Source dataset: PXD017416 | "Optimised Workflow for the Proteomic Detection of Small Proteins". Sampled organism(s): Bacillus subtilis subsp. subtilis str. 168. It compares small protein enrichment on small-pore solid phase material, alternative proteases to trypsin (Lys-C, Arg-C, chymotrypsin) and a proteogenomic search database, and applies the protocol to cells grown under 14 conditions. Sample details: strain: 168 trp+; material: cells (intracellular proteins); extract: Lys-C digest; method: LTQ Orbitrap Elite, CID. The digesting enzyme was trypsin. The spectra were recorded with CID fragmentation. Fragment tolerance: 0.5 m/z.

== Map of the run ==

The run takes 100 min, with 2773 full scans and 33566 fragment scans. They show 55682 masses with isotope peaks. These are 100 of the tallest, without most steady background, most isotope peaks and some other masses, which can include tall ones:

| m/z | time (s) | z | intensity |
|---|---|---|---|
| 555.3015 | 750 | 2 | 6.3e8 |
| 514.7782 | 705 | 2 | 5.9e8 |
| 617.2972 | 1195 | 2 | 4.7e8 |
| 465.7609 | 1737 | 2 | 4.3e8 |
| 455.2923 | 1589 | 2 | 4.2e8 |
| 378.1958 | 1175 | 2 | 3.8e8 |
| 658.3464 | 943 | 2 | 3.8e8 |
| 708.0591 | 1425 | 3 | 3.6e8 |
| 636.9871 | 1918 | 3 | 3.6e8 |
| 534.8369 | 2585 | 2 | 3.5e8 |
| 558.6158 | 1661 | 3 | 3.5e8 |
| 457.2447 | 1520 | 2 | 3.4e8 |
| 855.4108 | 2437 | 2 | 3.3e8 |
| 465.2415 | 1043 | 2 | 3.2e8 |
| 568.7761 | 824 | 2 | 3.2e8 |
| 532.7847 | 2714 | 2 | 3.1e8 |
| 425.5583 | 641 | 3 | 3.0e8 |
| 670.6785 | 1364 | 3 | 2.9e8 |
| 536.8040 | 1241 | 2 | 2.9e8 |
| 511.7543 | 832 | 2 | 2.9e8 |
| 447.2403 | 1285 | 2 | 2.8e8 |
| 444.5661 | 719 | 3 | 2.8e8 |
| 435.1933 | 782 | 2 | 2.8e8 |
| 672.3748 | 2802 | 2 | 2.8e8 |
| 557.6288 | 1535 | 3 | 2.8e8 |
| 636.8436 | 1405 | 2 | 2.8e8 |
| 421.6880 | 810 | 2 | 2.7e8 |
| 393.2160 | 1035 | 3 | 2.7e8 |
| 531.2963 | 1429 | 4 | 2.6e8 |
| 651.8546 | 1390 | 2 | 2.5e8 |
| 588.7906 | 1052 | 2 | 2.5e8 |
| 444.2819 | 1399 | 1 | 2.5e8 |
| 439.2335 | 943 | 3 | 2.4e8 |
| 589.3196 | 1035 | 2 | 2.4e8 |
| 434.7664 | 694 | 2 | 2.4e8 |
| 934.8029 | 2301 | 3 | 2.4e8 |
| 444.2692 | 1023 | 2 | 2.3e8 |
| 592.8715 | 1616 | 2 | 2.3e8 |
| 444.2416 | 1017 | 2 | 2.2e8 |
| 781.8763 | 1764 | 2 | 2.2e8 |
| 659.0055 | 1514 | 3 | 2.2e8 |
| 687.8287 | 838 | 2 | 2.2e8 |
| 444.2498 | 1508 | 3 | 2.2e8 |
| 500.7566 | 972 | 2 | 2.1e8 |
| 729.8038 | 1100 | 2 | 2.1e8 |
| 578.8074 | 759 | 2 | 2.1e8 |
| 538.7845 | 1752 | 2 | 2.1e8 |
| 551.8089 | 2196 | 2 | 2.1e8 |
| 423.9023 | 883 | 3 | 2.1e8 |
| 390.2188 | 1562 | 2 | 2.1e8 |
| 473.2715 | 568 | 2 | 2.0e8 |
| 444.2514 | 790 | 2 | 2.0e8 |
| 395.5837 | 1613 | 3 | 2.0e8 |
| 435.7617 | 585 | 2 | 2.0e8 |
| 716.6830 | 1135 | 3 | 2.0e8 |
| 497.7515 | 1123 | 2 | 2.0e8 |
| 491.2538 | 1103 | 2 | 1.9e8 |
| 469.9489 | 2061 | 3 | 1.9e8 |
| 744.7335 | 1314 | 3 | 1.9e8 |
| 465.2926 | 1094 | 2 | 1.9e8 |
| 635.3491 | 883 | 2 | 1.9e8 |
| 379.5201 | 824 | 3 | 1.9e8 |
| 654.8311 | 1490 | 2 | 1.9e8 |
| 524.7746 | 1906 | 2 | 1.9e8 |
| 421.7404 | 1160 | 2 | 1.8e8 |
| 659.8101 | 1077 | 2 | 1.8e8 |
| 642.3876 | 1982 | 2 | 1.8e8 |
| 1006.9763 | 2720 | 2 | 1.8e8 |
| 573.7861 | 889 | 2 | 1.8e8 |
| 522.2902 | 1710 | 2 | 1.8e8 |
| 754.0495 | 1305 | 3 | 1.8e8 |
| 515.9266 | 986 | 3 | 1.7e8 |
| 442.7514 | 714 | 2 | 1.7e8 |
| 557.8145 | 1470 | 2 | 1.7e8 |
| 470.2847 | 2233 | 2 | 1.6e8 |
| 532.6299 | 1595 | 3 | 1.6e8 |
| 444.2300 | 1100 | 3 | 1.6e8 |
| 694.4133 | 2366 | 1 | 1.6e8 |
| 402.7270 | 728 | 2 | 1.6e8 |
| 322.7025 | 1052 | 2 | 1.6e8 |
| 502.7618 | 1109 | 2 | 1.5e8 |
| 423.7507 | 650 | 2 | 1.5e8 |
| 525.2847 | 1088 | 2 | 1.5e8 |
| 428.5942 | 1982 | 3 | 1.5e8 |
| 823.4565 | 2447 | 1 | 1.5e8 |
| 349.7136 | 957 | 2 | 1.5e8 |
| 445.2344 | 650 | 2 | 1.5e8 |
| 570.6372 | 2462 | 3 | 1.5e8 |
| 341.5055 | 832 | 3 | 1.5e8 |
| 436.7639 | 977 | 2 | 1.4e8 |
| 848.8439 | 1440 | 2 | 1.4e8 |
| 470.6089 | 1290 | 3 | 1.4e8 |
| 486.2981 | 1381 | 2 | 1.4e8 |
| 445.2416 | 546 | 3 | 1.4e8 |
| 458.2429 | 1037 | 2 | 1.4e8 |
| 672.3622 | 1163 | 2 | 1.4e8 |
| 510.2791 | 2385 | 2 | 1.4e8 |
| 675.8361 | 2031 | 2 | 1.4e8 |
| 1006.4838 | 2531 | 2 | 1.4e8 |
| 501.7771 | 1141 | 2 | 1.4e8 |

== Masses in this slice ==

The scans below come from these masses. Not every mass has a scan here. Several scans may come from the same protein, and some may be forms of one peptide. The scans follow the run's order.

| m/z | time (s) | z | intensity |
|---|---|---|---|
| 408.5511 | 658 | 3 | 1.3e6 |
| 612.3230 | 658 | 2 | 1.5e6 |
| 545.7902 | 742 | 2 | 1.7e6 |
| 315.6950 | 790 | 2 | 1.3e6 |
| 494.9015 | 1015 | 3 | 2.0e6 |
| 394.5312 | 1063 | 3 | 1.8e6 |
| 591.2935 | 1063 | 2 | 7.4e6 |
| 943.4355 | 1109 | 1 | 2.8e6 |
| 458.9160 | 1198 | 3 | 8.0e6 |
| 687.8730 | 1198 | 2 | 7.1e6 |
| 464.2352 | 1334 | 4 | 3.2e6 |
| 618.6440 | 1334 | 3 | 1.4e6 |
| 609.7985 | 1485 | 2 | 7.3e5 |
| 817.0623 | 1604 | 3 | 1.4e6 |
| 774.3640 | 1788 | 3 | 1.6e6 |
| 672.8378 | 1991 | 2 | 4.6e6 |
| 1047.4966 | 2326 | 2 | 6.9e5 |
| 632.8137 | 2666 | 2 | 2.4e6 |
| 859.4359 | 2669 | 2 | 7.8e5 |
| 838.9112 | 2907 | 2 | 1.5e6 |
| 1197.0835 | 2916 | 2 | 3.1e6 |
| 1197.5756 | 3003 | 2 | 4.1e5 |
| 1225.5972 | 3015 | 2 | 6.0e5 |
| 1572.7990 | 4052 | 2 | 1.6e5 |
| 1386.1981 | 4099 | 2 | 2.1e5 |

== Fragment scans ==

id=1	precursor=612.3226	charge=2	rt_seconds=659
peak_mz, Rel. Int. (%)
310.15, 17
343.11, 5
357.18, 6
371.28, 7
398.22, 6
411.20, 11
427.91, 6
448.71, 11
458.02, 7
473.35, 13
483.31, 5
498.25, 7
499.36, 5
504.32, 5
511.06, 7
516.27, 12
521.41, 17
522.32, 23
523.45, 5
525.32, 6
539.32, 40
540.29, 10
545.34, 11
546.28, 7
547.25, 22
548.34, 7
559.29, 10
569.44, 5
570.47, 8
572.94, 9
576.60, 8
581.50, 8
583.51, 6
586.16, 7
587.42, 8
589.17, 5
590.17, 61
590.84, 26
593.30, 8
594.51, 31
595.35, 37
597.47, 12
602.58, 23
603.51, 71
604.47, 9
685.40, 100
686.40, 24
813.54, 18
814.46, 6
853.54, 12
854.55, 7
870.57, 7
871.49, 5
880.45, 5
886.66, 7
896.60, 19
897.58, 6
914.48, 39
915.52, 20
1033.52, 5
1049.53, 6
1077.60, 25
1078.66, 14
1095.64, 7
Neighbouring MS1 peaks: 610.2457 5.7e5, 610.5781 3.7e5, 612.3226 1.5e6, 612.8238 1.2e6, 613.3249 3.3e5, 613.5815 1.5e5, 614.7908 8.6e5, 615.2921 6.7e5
Rank 1: TIRAGADQTYK (prob. 99%)
Protein: tRNA nuclease WapA (wapA, Q07833)
Peak identities: 685.40 is b7; 603.51 is parent-H2O 2+; 539.32 is y4; 914.48 is b9; 1077.60 is b10; 686.40 is b7 iso1; 522.32 is y4-NH3; 915.52 is b9 iso1; 813.54 is b8; 310.15 is y2; 1078.66 is b10 iso1; 853.54 is y8; 411.20 is y3; 540.29 is y4 iso1; 570.47 is b6; 854.55 is y8 iso1; 371.28 is b3; 814.46 is b8 iso1; 1049.53 is a10; 523.45 is y4-NH3 iso1; 499.36 is b5

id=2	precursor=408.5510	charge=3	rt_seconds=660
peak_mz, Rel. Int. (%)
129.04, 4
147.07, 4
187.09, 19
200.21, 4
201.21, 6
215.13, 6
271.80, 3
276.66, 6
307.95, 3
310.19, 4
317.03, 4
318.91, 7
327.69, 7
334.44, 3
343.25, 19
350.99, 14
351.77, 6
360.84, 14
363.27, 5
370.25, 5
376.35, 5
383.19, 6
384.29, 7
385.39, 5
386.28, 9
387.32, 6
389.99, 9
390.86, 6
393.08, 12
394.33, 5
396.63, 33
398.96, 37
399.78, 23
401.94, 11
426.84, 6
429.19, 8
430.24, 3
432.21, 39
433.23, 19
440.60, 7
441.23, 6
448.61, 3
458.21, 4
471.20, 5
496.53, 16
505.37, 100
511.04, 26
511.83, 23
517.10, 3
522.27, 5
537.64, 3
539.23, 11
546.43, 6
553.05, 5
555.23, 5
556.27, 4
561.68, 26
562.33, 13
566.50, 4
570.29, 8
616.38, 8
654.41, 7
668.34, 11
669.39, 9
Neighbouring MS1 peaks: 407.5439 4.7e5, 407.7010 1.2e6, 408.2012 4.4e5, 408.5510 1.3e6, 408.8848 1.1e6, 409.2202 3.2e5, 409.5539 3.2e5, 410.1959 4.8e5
Rank 1: TIRAGADQTYK (prob. 99%)
Protein: tRNA nuclease WapA (wapA, Q07833)
Peak identities: 505.37 is y9 2+; 561.68 is y10 2+; 343.25 is b7 2+ or a3; 187.09 is a2; 539.23 is y4 or b10 2+; 570.29 is b6; 327.69 is y5 2+; 654.41 is y5; 215.13 is b2; 363.27 is y6 2+; 147.07 is y1; 310.19 is y2

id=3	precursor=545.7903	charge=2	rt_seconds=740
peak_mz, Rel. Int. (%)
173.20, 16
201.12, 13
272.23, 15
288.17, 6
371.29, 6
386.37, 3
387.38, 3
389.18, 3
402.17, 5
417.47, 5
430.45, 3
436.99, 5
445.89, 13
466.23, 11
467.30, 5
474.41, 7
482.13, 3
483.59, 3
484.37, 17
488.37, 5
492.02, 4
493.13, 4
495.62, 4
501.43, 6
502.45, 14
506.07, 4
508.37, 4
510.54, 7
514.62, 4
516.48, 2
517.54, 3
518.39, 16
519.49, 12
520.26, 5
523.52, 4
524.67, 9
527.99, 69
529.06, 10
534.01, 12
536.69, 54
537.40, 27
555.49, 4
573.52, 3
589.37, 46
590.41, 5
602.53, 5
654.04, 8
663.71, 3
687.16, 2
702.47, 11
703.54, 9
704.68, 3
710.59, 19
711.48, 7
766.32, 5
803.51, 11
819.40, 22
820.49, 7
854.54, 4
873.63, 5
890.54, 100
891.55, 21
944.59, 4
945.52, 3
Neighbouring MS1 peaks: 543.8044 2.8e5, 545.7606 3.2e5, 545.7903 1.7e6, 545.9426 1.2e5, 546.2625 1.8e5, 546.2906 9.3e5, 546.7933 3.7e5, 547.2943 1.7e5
Rank 1: TVSTIANEQK (prob. 99%)
Protein: Probable capsular polysaccharide biosynthesis protein YwqC (ywqC, P96715)
Peak identities: 890.54 is y8; 536.69 is parent-H2O 2+; 589.37 is y5; 891.55 is y8 iso1; 484.37 is b5-H2O; 518.39 is y4; 173.20 is a2; 502.45 is b5; 445.89 is y8 2+; 201.12 is b2; 702.47 is y6; 803.51 is y7; 474.41 is a5; 371.29 is b4-H2O; 288.17 is b3; 590.41 is y5 iso1; 944.59 is b9; 555.49 is b6-H2O; 573.52 is b6; 386.37 is y3-H2O

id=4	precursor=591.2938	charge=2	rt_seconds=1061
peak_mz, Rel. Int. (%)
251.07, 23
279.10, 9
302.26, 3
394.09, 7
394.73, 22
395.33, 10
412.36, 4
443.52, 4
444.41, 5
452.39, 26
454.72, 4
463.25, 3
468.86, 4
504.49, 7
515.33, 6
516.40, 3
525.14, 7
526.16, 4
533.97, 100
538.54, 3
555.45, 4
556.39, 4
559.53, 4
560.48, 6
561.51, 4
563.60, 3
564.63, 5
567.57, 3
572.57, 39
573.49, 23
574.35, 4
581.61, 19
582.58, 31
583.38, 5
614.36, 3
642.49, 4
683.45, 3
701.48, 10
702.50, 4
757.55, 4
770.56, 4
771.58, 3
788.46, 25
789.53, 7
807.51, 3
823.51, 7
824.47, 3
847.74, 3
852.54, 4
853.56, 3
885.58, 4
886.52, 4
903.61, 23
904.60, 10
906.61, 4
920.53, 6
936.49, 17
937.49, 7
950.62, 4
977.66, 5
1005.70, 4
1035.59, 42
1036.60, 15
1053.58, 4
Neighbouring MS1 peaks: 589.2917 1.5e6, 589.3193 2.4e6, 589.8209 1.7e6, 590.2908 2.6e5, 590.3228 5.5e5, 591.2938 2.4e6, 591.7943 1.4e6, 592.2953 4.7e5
Rank 1: DYDSEGRLVK (prob. 99%)
Protein: tRNA nuclease WapA (wapA, Q07833)
Peak identities: 533.97 is y9 2+; 1035.59 is b9; 572.57 is y5; 582.58 is parent-H2O 2+; 452.39 is y8 2+; 788.46 is y7; 251.07 is a2; 903.61 is y8; 394.73 is y7 2+; 936.49 is b8; 1036.60 is b9 iso1; 904.60 is y8 iso1; 701.48 is y6; 279.10 is b2; 823.51 is b7; 789.53 is y7 iso1; 394.09 is b3; 937.49 is b8 iso1; 515.33 is y4; 770.56 is y7-H2O; 702.50 is y6 iso1; 885.58 is y8-H2O; 555.45 is y5-NH3; 463.25 is b4-H2O; 683.45 is y6-H2O; 824.47 is b7 iso1

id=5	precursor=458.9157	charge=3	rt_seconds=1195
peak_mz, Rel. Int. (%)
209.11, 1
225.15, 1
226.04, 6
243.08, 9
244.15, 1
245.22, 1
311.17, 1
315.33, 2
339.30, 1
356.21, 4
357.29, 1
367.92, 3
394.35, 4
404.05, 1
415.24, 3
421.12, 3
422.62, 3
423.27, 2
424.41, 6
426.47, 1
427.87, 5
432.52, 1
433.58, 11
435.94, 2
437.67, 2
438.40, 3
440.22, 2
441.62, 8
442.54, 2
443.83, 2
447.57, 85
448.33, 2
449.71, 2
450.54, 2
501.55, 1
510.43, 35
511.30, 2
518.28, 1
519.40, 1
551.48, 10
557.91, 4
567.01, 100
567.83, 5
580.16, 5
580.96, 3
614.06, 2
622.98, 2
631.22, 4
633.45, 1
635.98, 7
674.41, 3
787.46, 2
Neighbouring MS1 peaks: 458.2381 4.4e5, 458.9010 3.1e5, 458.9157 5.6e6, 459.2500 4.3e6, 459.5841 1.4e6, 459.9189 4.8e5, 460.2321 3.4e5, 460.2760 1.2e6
Rank 1: NQLTAITDASGRK (prob. 99%)
Protein: tRNA nuclease WapA (wapA, Q07833)
Peak identities: 567.01 is y11 2+; 447.57 is y4; 510.43 is y10 2+; 243.08 is b2; 424.41 is y8 2+; 356.21 is b3; 367.92 is y7 2+; 440.22 is b4-NH3; 357.29 is b3 iso1

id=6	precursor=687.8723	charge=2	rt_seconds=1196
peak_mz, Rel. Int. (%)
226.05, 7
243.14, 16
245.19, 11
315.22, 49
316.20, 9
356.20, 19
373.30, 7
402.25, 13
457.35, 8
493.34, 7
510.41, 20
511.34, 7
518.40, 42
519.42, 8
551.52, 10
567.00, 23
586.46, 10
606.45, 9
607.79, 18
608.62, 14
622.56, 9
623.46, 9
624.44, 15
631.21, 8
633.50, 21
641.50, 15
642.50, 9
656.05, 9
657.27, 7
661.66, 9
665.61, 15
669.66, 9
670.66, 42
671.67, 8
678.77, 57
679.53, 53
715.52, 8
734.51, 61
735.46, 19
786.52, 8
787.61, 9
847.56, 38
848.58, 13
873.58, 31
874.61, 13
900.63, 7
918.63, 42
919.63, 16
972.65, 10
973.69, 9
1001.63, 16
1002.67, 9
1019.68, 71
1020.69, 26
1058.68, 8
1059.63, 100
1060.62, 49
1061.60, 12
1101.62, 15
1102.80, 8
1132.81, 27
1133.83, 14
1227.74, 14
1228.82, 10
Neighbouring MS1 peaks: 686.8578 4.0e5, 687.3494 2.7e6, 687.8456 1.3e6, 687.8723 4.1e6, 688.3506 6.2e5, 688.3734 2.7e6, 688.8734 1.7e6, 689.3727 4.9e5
Same neutral mass as scan 5, at another charge and at about the same time. Shared peaks include that scan's b2, b3 and y11 2+.
Rank 1: NQLTAITDASGRK (prob. 99%)
Protein: tRNA nuclease WapA (wapA, Q07833)
Peak identities: 1019.68 is y10; 734.51 is y7; 678.77 is parent-H2O 2+; 518.40 is y5; 918.63 is y9; 847.56 is y8; 1132.81 is y11; 1020.69 is y10 iso1; 567.00 is y11 2+; 633.50 is y6; 510.41 is b5-H2O; 356.20 is b3; 735.46 is y7 iso1; 919.63 is y9 iso1; 1001.63 is y10-H2O; 243.14 is b2; 641.50 is b6; 624.44 is b6-NH3; 1133.83 is y11 iso1; 848.58 is y8 iso1; 519.42 is y5 iso1; 631.21 is y12 2+; 457.35 is b4; 226.05 is b2-NH3

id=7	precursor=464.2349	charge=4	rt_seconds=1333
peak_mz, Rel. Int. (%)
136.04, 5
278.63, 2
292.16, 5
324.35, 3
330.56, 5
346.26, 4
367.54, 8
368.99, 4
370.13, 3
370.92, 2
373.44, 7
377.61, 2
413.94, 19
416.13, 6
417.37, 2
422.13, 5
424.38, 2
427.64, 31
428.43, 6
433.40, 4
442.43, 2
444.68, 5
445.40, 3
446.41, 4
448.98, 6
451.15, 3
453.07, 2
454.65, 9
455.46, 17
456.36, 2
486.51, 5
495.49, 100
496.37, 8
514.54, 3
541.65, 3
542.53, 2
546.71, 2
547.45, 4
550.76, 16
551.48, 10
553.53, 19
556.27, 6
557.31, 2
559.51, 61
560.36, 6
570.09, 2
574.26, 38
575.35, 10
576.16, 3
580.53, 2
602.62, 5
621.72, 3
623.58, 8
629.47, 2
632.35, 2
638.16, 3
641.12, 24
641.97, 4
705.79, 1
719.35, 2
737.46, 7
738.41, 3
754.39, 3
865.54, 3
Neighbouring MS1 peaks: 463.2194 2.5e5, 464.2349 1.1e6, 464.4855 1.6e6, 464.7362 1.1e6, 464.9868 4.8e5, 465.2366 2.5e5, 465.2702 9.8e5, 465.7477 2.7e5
Rank 1: PVFTEYQYSGHRLEK (prob. 99%)
Protein: tRNA nuclease WapA (wapA, Q07833)
Peak identities: 495.49 is y8 2+; 559.51 is y9 2+; 574.26 is b5; 427.64 is y10 3+; 641.12 is y10 2+; 553.53 is y13 3+; 413.94 is y7 2+; 550.76 is y9-NH3 2+ or y9-H2O 2+; 575.35 is b5 iso1; 367.54 is y9-H2O 3+ or y9-NH3 3+; 737.46 is b6; 556.27 is b5-H2O; 136.04 is Imm-Y; 738.41 is b6 iso1; 865.54 is b7; 445.40 is b4; 719.35 is b6-H2O; 557.31 is b5-H2O iso1

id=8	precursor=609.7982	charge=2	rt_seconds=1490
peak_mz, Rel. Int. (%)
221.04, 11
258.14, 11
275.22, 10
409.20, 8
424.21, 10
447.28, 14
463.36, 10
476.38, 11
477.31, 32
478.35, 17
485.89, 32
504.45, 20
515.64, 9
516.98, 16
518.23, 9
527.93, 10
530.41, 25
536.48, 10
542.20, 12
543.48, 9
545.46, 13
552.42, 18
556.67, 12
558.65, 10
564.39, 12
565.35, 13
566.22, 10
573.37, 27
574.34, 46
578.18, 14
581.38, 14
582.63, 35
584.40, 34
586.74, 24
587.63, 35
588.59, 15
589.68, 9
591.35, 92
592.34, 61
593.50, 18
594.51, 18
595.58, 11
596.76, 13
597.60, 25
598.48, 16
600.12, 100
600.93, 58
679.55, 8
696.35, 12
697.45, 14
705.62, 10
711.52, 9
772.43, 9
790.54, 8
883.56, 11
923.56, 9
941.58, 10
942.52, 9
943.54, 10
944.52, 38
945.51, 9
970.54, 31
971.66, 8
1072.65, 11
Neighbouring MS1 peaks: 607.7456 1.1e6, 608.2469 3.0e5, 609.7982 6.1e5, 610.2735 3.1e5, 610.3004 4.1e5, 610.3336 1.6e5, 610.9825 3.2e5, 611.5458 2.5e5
Rank 1: TFSWIHGDQK (prob. 99%)
Protein: tRNA nuclease WapA (wapA, Q07833)
Peak identities: 944.52 is b8; 584.40 is y5; 485.89 is y8 2+; 970.54 is y8; 697.45 is y6; 447.28 is y4; 883.56 is y7; 1072.65 is b9; 275.22 is y2; 945.51 is b8 iso1; 772.43 is b6; 971.66 is y8 iso1

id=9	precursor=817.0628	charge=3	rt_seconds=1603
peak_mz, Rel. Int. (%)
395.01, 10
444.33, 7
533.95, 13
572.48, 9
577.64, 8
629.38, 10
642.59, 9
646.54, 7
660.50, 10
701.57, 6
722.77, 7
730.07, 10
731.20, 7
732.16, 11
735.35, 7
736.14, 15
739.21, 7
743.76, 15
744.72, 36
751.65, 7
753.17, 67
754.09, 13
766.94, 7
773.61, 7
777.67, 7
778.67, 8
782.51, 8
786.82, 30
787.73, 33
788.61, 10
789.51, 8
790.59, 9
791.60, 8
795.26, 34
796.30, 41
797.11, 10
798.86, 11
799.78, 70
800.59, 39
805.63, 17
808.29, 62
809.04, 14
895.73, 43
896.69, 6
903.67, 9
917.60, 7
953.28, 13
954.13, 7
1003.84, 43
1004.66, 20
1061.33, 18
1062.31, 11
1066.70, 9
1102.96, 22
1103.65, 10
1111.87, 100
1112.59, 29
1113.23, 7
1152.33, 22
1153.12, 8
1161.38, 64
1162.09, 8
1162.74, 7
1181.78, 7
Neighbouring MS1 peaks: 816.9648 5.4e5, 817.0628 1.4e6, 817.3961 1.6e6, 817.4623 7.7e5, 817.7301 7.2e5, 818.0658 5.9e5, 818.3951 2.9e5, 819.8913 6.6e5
Compared with scan 4, the neutral mass is about 1267.59 Da heavier. The peaks in common include scan 4's y5, y6, y7 2+, y8 and y9 2+.
Rank 1: KVTDTDGTVTSYDYDSEGRLVK (prob. 99%)
Protein: tRNA nuclease WapA (wapA, Q07833)
Peak identities: 1111.87 is y20 2+; 1161.38 is y21 2+; 895.73 is y16 2+; 1003.84 is y18 2+; 1152.33 is b21 2+ or y21-H2O 2+; 1061.33 is y19 2+; 533.95 is y9 2+; 953.28 is y17 2+; 660.50 is b6; 395.01 is y7 2+; 903.67 is y8; 1066.70 is y9; 572.48 is y5; 444.33 is b4; 766.94 is y13 2+; 917.60 is b9; 1181.78 is y10; 701.57 is y6

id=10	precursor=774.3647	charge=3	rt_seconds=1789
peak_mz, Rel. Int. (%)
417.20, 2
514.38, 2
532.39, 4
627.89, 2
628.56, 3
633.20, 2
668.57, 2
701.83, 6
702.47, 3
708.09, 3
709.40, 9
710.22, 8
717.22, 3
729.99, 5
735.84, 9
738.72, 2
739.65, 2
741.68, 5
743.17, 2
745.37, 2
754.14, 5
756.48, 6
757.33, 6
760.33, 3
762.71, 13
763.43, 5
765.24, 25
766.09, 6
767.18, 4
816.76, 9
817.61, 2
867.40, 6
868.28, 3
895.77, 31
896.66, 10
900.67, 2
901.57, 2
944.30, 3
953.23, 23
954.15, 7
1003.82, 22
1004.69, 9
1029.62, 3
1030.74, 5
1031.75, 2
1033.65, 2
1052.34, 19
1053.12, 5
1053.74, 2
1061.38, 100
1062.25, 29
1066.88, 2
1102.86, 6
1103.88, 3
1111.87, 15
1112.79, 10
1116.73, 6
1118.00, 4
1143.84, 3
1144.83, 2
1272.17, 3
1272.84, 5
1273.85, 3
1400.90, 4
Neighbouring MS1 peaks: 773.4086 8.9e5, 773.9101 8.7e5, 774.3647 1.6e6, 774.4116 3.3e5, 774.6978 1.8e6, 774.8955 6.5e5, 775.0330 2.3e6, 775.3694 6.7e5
Compared with scan 9, the neutral mass is about 128.09 Da lighter. The peaks in common include scan 9's y16 2+, y17 2+, y18 2+, y19 2+ and y20 2+. Moved by the same mass: scan 9's b6 to 532.39 (b5 here).
Rank 1: VTDTDGTVTSYDYDSEGRLVK (prob. 99%)
Protein: tRNA nuclease WapA (wapA, Q07833)
Peak identities: 1061.38 is y19 2+; 895.77 is y16 2+; 953.23 is y17 2+; 1003.82 is y18 2+; 1052.34 is y19-H2O 2+ or y19-NH3 2+; 1111.87 is y20 2+; 816.76 is y14 2+; 532.39 is b5; 417.20 is b4

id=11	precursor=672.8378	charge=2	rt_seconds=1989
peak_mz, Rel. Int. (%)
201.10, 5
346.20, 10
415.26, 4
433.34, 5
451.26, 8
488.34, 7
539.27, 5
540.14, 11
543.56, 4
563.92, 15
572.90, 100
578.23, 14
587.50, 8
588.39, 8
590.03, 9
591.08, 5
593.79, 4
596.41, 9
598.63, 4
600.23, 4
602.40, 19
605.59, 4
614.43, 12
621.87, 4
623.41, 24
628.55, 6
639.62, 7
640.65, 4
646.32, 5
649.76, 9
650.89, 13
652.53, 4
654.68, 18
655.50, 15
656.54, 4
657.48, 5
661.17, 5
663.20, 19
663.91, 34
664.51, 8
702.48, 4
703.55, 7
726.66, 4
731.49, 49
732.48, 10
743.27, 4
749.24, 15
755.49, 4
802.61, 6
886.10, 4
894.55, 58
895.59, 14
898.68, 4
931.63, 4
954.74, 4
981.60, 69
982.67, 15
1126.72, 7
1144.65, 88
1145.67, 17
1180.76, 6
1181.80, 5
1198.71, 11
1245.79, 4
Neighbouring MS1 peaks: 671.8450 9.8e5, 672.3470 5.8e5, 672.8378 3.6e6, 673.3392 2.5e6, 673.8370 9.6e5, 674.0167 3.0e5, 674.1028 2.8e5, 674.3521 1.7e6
Rank 1: VTYSYENDLLK (prob. 99%)
Protein: tRNA nuclease WapA (wapA, Q07833)
Peak identities: 572.90 is y9 2+; 1144.65 is y9; 981.60 is y8; 894.55 is y7; 731.49 is y6; 663.91 is parent-H2O 2+; 623.41 is y10 2+; 602.40 is y5; 1145.67 is y9 iso1; 982.67 is y8 iso1; 563.92 is y9-H2O 2+; 895.59 is y7 iso1; 614.43 is b5; 1198.71 is b10; 346.20 is b3-H2O; 732.48 is y6 iso1; 596.41 is b5-H2O; 451.26 is b4; 1126.72 is y9-H2O; 488.34 is y4; 1180.76 is b10-H2O; 1181.80 is b10-H2O iso1; 433.34 is b4-H2O; 201.10 is b2; 1245.79 is y10; 743.27 is b6

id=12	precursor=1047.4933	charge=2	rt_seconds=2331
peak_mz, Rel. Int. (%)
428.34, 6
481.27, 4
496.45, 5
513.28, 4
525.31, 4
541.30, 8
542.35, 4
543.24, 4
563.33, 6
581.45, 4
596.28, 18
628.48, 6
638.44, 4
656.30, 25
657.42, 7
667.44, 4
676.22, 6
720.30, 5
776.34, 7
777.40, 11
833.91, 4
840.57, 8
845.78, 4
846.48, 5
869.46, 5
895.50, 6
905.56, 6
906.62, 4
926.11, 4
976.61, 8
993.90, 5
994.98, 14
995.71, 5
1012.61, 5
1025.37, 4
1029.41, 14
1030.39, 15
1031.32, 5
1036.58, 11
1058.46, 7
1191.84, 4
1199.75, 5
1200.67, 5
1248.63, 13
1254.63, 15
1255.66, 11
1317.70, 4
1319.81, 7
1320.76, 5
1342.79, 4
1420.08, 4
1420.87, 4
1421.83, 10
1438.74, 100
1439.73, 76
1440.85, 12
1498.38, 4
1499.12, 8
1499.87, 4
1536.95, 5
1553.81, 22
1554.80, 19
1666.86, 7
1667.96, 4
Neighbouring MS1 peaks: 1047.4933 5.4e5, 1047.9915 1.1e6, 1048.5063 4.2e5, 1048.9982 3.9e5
Rank 1: GGELALDPSPVYNNAN[Deamidated]GNYK (prob. 90%); GGELALDPSPVYNNANGN[Deamidated]YK (prob. 5%)
The site of the modification is ambiguous.
Protein: tRNA nuclease WapA (wapA, Q07833)
Peak identities (top candidate): 1438.74 is y13; 1439.73 is y13 iso1; 656.30 is b7; 1553.81 is y14; 1554.80 is y14 iso1; 596.28 is y5; 1254.63 is y11; 777.40 is y14 2+; 1036.58 is b11; 1255.66 is y11 iso1; 541.30 is b6; 840.57 is b9; 657.42 is b7 iso1; 1058.46 is y9; 1666.86 is y15; 428.34 is b5; 895.50 is y8; 869.46 is y16 2+; 1199.75 is b12; 1200.67 is b12 iso1; 926.11 is y17 2+; 1667.96 is y15 iso1; 638.44 is b7-H2O; 833.91 is y15 2+; 542.35 is b6 iso1; 513.28 is a6; 667.44 is y6; 481.27 is y4

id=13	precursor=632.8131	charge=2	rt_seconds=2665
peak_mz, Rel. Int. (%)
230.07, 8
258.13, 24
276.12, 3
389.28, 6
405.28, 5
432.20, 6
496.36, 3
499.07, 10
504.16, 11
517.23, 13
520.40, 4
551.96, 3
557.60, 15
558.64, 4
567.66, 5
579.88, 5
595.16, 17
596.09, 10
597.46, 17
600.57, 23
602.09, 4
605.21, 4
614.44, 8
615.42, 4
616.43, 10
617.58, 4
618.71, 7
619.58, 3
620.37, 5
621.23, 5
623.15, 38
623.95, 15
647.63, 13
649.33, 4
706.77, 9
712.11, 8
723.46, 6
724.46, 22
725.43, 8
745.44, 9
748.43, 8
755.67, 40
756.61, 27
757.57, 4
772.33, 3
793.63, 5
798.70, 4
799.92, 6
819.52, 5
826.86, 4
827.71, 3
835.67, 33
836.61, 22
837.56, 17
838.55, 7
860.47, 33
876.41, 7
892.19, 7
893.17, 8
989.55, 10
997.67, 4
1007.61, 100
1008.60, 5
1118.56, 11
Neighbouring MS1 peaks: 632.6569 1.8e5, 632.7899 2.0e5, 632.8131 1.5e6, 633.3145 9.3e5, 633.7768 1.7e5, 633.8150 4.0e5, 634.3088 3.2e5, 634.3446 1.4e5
Rank 1: AWFDEVQLEK (prob. 99%)
Protein: tRNA nuclease WapA (wapA, Q07833)
Peak identities: 1007.61 is y8; 860.47 is y7; 258.13 is b2; 597.46 is y9 2+; 517.23 is y4; 1118.56 is b9; 616.43 is y5; 989.55 is b8; 745.44 is y6; 748.43 is b6; 230.07 is a2; 876.41 is b7; 389.28 is y3; 405.28 is b3; 1008.60 is y8 iso1; 520.40 is b4; 617.58 is y5 iso1; 649.33 is b5; 276.12 is y2

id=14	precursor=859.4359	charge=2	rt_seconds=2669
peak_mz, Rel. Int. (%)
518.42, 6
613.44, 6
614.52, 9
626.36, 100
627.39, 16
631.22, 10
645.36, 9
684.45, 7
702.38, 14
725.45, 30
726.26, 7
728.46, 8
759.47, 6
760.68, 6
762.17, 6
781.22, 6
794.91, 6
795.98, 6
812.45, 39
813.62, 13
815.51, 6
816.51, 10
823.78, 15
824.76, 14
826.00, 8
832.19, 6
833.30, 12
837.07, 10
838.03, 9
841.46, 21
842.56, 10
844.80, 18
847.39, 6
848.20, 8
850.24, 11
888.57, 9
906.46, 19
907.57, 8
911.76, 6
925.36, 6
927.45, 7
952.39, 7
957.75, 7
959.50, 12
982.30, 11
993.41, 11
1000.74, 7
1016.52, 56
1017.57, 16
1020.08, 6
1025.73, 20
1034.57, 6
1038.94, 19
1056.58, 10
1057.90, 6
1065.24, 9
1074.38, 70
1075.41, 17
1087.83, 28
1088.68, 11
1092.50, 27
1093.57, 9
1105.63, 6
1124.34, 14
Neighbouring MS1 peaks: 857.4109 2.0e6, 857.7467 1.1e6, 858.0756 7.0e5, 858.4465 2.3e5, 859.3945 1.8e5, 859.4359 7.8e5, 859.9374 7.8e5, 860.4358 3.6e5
Rank 1: SEVSDLAGFSVPEGPVK (prob. 99%)
Protein: Putative triphosphatase YjbK (yjbK, O31609)
Peak identities: 626.36 is y6; 1016.52 is y10; 812.45 is y8; 725.45 is y7; 1092.50 is b11; 906.46 is b9; 627.39 is y6 iso1; 1017.57 is y10 iso1; 702.38 is b7; 813.62 is y8 iso1; 959.50 is y9; 993.41 is b10; 631.22 is b6; 1093.57 is b11 iso1; 907.57 is b9 iso1; 726.26 is y7 iso1; 684.45 is b7-H2O; 759.47 is b8

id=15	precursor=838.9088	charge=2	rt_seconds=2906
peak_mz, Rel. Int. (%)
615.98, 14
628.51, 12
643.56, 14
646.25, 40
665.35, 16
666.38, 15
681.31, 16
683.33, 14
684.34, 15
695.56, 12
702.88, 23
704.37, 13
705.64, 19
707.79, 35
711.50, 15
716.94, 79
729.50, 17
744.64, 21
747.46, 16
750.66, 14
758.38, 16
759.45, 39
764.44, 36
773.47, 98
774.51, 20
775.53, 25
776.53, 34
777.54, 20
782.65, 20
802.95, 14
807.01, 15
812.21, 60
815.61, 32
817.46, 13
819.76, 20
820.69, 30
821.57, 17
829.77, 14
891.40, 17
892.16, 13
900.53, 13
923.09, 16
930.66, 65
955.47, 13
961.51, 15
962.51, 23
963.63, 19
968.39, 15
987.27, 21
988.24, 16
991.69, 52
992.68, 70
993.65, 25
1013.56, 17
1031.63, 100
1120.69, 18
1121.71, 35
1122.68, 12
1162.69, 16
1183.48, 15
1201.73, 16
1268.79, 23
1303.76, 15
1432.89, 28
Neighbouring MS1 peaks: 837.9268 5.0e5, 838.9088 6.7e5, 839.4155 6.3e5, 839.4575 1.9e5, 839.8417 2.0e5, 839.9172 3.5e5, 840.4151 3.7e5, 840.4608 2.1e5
Rank 1: LSDC[Carbamidomethyl]GITN[Deamidated]GDRLEIL (prob. 98%)
Protein: ESX secretion system protein YukD (yukD, P71071)
Peak identities: 1031.63 is y9; 773.47 is b14 2+ or y14-H2O 2+; 716.94 is b13 2+; 930.66 is y8; 815.61 is y7; 1432.89 is b13; 782.65 is y14 2+; 729.50 is b7-H2O; 1201.73 is y11; 747.46 is b7; 1303.76 is b12; 643.56 is y5

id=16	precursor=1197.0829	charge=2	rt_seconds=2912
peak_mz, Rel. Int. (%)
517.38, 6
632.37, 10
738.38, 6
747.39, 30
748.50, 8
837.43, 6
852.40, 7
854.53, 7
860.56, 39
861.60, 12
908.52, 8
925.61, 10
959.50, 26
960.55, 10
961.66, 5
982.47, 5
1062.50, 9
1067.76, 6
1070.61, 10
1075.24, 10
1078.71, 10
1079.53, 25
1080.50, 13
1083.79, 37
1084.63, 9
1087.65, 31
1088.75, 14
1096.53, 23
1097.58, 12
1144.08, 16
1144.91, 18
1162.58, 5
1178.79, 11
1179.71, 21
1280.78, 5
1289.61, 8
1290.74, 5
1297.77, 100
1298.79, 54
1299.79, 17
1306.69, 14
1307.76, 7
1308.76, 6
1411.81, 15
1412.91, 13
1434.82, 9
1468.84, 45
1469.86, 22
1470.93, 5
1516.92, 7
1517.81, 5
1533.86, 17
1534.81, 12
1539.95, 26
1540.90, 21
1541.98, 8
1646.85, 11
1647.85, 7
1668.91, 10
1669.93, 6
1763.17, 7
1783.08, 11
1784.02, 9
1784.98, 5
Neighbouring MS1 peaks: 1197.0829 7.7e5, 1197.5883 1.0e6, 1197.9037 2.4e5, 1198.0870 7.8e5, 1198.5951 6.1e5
Rank 1: VQYGYNEAGNPIQVIDDAEGLK (prob. 99%)
Protein: tRNA nuclease WapA (wapA, Q07833)
Peak identities: 1297.77 is y12; 1298.79 is y12 iso1; 1468.84 is y14; 860.56 is y8; 1083.79 is y20 2+; 1087.65 is y10; 747.39 is y7; 1539.95 is y15; 959.50 is y9; 1079.53 is b10-NH3; 1096.53 is b10; 1469.86 is y14 iso1; 1540.90 is y15 iso1; 1533.86 is b14; 1411.81 is y13; 1088.75 is y10 iso1; 1306.69 is b12; 1080.50 is b10-NH3 iso1; 1412.91 is y13 iso1; 1097.58 is b10 iso1; 1534.81 is b14 iso1; 861.60 is y8 iso1; 1646.85 is b15; 1783.08 is y17; 960.55 is y9 iso1; 925.61 is b8; 1668.91 is y16; 632.37 is y6; 1070.61 is y10-NH3; 1784.02 is y17 iso1; 1434.82 is b13; 748.50 is y7 iso1; 908.52 is b8-NH3; 1289.61 is b12-NH3; 854.53 is b7; 1307.76 is b12 iso1; 1647.85 is b15 iso1; 1516.92 is b14-NH3; 837.43 is b7-NH3; 1669.93 is y16 iso1; 517.38 is y5; 1290.74 is b12-NH3 iso1; 982.47 is b9; 1280.78 is y12-NH3; 1517.81 is b14-NH3 iso1

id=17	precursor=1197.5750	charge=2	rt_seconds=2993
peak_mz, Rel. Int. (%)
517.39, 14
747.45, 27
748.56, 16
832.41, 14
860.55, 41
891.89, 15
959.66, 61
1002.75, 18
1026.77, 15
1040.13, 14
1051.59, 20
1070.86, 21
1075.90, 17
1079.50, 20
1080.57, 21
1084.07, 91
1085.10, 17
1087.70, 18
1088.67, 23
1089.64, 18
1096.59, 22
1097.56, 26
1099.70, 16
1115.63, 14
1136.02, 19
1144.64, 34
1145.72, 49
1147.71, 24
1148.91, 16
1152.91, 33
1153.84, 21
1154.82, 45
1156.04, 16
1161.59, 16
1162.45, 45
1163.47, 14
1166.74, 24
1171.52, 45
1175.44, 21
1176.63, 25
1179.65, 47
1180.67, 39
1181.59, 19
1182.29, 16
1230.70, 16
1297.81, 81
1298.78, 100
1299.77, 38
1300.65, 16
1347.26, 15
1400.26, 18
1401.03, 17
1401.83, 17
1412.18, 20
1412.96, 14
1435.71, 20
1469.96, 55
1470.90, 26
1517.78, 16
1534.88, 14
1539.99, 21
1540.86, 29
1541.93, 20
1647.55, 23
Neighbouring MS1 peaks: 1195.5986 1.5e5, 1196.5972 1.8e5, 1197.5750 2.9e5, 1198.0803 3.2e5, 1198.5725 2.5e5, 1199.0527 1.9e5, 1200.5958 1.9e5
Against scan 16, the neutral mass is about 0.98 Da heavier. Shared peaks include scan 16's y5, y7, y8, y9, y10, y12 and y20 2+.
Rank 1: VQYGYNEAGN[Deamidated]PIQVIDDAEGLK (prob. 65%); VQYGYNEAGNPIQ[Deamidated]VIDDAEGLK (prob. 30%)
The site of the modification is ambiguous.
Protein: tRNA nuclease WapA (wapA, Q07833)
Peak identities (top candidate): 1084.07 is y20 2+; 1297.81 is y12; 959.66 is y9; 1469.96 is y14; 860.55 is y8; 1540.86 is y15; 747.45 is y7; 1097.56 is b10; 1470.90 is y14 iso1; 1176.63 is b11-H2O; 1080.57 is b10-NH3; 1079.50 is b10-H2O; 1435.71 is b13; 1541.93 is y15 iso1; 1002.75 is y19 2+; 1087.70 is y10; 1517.78 is b14-NH3; 748.56 is y7 iso1; 517.39 is y5; 1534.88 is b14

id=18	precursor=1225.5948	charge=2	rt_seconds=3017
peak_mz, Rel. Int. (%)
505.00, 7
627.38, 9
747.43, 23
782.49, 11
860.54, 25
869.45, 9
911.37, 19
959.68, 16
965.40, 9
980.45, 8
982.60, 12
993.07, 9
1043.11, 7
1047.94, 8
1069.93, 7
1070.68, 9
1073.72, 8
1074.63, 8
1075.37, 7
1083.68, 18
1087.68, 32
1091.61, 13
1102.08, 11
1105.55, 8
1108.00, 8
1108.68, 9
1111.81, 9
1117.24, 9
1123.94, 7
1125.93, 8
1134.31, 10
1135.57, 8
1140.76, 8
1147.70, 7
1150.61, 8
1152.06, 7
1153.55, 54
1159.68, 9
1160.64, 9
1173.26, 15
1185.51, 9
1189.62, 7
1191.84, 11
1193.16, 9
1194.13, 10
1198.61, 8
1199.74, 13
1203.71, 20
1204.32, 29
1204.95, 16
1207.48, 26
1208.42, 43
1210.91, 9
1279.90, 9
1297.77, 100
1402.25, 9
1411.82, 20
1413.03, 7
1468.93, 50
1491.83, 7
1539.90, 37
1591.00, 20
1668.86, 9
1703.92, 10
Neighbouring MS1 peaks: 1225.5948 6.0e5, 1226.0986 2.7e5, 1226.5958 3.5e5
Against scan 16, the neutral mass is about 57.02 Da heavier. Shared peaks include scan 16's y9, y10, y12, y13, y14, y15, y16 and y20 2+. Moved by the same mass: scan 16's b7 to 911.37, b8 to 982.60, b10 to 1153.55, b13 to 1491.83, b15 to 1703.92.
Rank 1: [Carbamidomethyl]-VQYGYNEAGNPIQVIDDAEGLK (prob. 85%)
Protein: tRNA nuclease WapA (wapA, Q07833)
Peak identities: 1297.77 is y12; 1153.55 is b10; 1468.93 is y14; 1539.90 is y15; 1087.68 is y10; 860.54 is y8; 747.43 is y7; 1411.82 is y13; 911.37 is b7; 1083.68 is y20 2+; 959.68 is y9; 982.60 is b8; 782.49 is b6; 1703.92 is b15; 965.40 is b8-NH3; 1668.86 is y16; 1070.68 is y10-NH3; 1135.57 is b10-H2O; 1491.83 is b13; 1147.70 is y21 2+

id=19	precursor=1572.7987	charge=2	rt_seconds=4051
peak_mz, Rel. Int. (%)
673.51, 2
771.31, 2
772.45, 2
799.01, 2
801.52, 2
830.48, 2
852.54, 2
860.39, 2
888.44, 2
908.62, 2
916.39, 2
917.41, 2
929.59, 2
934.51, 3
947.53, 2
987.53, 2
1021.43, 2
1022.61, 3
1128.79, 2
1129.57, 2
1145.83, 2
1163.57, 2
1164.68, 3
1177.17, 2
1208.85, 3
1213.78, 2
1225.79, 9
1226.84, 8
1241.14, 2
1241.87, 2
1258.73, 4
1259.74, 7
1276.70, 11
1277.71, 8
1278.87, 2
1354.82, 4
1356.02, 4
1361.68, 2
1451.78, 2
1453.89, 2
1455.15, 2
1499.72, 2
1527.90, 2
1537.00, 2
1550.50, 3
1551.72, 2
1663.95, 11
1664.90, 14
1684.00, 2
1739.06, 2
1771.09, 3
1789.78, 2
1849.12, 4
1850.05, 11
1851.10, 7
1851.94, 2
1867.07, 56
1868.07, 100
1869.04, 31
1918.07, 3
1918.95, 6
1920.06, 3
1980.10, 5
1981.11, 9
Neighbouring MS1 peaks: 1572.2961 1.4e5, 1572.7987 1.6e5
Rank 1: [Delta:H(2)C(2)]-NYWIGVSAVFDQGEGAM[Oxidation]SAPAKPVIPNVGK (prob. 25%)
Protein: a variant or close relative of tRNA nuclease WapA (wapA, Q07833), if the peptide is right
Peak identities: 1868.07 is b17; 1867.07 is y19; 1869.04 is b17 iso1; 1664.90 is y17-NH3; 1663.95 is y17-H2O; 1850.05 is y19-NH3 or b17-H2O; 1849.12 is y19-H2O; 1022.61 is y10; 1163.57 is b10

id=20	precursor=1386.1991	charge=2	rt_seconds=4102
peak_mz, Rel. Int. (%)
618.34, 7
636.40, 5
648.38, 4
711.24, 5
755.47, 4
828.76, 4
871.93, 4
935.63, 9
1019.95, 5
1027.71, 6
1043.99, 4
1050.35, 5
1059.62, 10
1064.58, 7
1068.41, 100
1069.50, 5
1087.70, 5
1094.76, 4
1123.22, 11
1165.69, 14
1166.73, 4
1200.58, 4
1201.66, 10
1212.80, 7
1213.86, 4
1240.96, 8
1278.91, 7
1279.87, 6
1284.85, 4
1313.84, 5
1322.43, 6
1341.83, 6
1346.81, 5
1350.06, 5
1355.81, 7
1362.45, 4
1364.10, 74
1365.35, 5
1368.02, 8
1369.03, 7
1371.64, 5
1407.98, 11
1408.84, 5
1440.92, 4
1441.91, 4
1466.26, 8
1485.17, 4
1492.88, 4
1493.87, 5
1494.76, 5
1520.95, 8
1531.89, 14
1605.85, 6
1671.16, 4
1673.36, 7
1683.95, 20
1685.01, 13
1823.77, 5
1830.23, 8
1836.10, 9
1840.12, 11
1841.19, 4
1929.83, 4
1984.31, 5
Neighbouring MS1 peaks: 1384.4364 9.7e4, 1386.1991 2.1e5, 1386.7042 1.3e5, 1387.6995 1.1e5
Rank 1: ADGTYQPPTGVYLELTETADQFILK selected as M+1 (prob. 99%)
Protein: tRNA nuclease WapA (wapA, Q07833)
Peak identities: 1068.41 is y19 2+; 1364.10 is b13; 1683.95 is y14; 1165.69 is y10; 1685.01 is y14 iso1; 1407.98 is y12; 1123.22 is y20-H2O 2+; 1840.12 is y16; 1059.62 is a11; 1836.10 is b17; 935.63 is y8; 1520.95 is y13; 1278.91 is y11; 618.34 is b6-H2O; 1064.58 is y9; 1605.85 is b15; 1279.87 is y11 iso1; 1346.81 is b13-NH3; 1087.70 is b11; 636.40 is b6; 1408.84 is y12 iso1; 1841.19 is y16 iso1; 1166.73 is y10 iso1; 1492.88 is b14; 648.38 is y5

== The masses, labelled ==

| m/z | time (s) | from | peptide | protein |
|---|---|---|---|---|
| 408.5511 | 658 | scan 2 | TIRAGADQTYK | wapA |
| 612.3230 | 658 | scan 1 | TIRAGADQTYK | wapA |
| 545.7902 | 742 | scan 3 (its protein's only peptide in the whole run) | TVSTIANEQK | ywqC (rests on one peptide) |
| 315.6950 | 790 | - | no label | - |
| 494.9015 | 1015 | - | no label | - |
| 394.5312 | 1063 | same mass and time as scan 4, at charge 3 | DYDSEGRLVK | wapA |
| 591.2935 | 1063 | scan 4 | DYDSEGRLVK | wapA |
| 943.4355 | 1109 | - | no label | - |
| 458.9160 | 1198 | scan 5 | NQLTAITDASGRK | wapA |
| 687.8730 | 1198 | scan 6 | NQLTAITDASGRK | wapA |
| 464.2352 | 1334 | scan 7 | PVFTEYQYSGHRLEK | wapA |
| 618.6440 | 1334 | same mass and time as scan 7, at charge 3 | PVFTEYQYSGHRLEK | wapA |
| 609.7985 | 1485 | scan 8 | TFSWIHGDQK | wapA |
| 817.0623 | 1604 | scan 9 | KVTDTDGTVTSYDYDSEGRLVK | wapA |
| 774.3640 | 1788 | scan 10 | VTDTDGTVTSYDYDSEGRLVK | wapA |
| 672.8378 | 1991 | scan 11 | VTYSYENDLLK | wapA |
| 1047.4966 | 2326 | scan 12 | GGELALDPSPVYNNAN[Deamidated]GNYK (site uncertain) | wapA |
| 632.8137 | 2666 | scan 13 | AWFDEVQLEK | wapA |
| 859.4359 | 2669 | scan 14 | SEVSDLAGFSVPEGPVK | yjbK |
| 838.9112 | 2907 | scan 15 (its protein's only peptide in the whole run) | LSDC[Carbamidomethyl]GITN[Deamidated]GDRLEIL | yukD (rests on one peptide) |
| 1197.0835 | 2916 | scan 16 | VQYGYNEAGNPIQVIDDAEGLK | wapA |
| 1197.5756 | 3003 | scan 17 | VQYGYNEAGN[Deamidated]PIQVIDDAEGLK (site uncertain) | wapA |
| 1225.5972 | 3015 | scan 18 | [Carbamidomethyl]-VQYGYNEAGNPIQVIDDAEGLK | wapA |
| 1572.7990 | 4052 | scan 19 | [Delta:H(2)C(2)]-NYWIGVSAVFDQGEGAM[Oxidation]SAPAKPVIPNVGK (only a guess) | a variant or close relative of wapA, if the peptide is right |
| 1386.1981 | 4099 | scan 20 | ADGTYQPPTGVYLELTETADQFILK selected as M+1 | wapA |

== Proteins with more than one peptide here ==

- Scans 1, 2, 4, 5, 6, 7, 8, 9, 10, 11, 12, 13, 16, 17, 18 and 20: 12 peptides of tRNA nuclease WapA (wapA, Q07833). These scans cover residues 833-852, 977-1001, 1036-1048, 1070-1102, 1113-1127, 1157-1178, 1439-1448, 1688-1698 and 1815-1824 of its 2334 residues. Scan 19 may belong here too.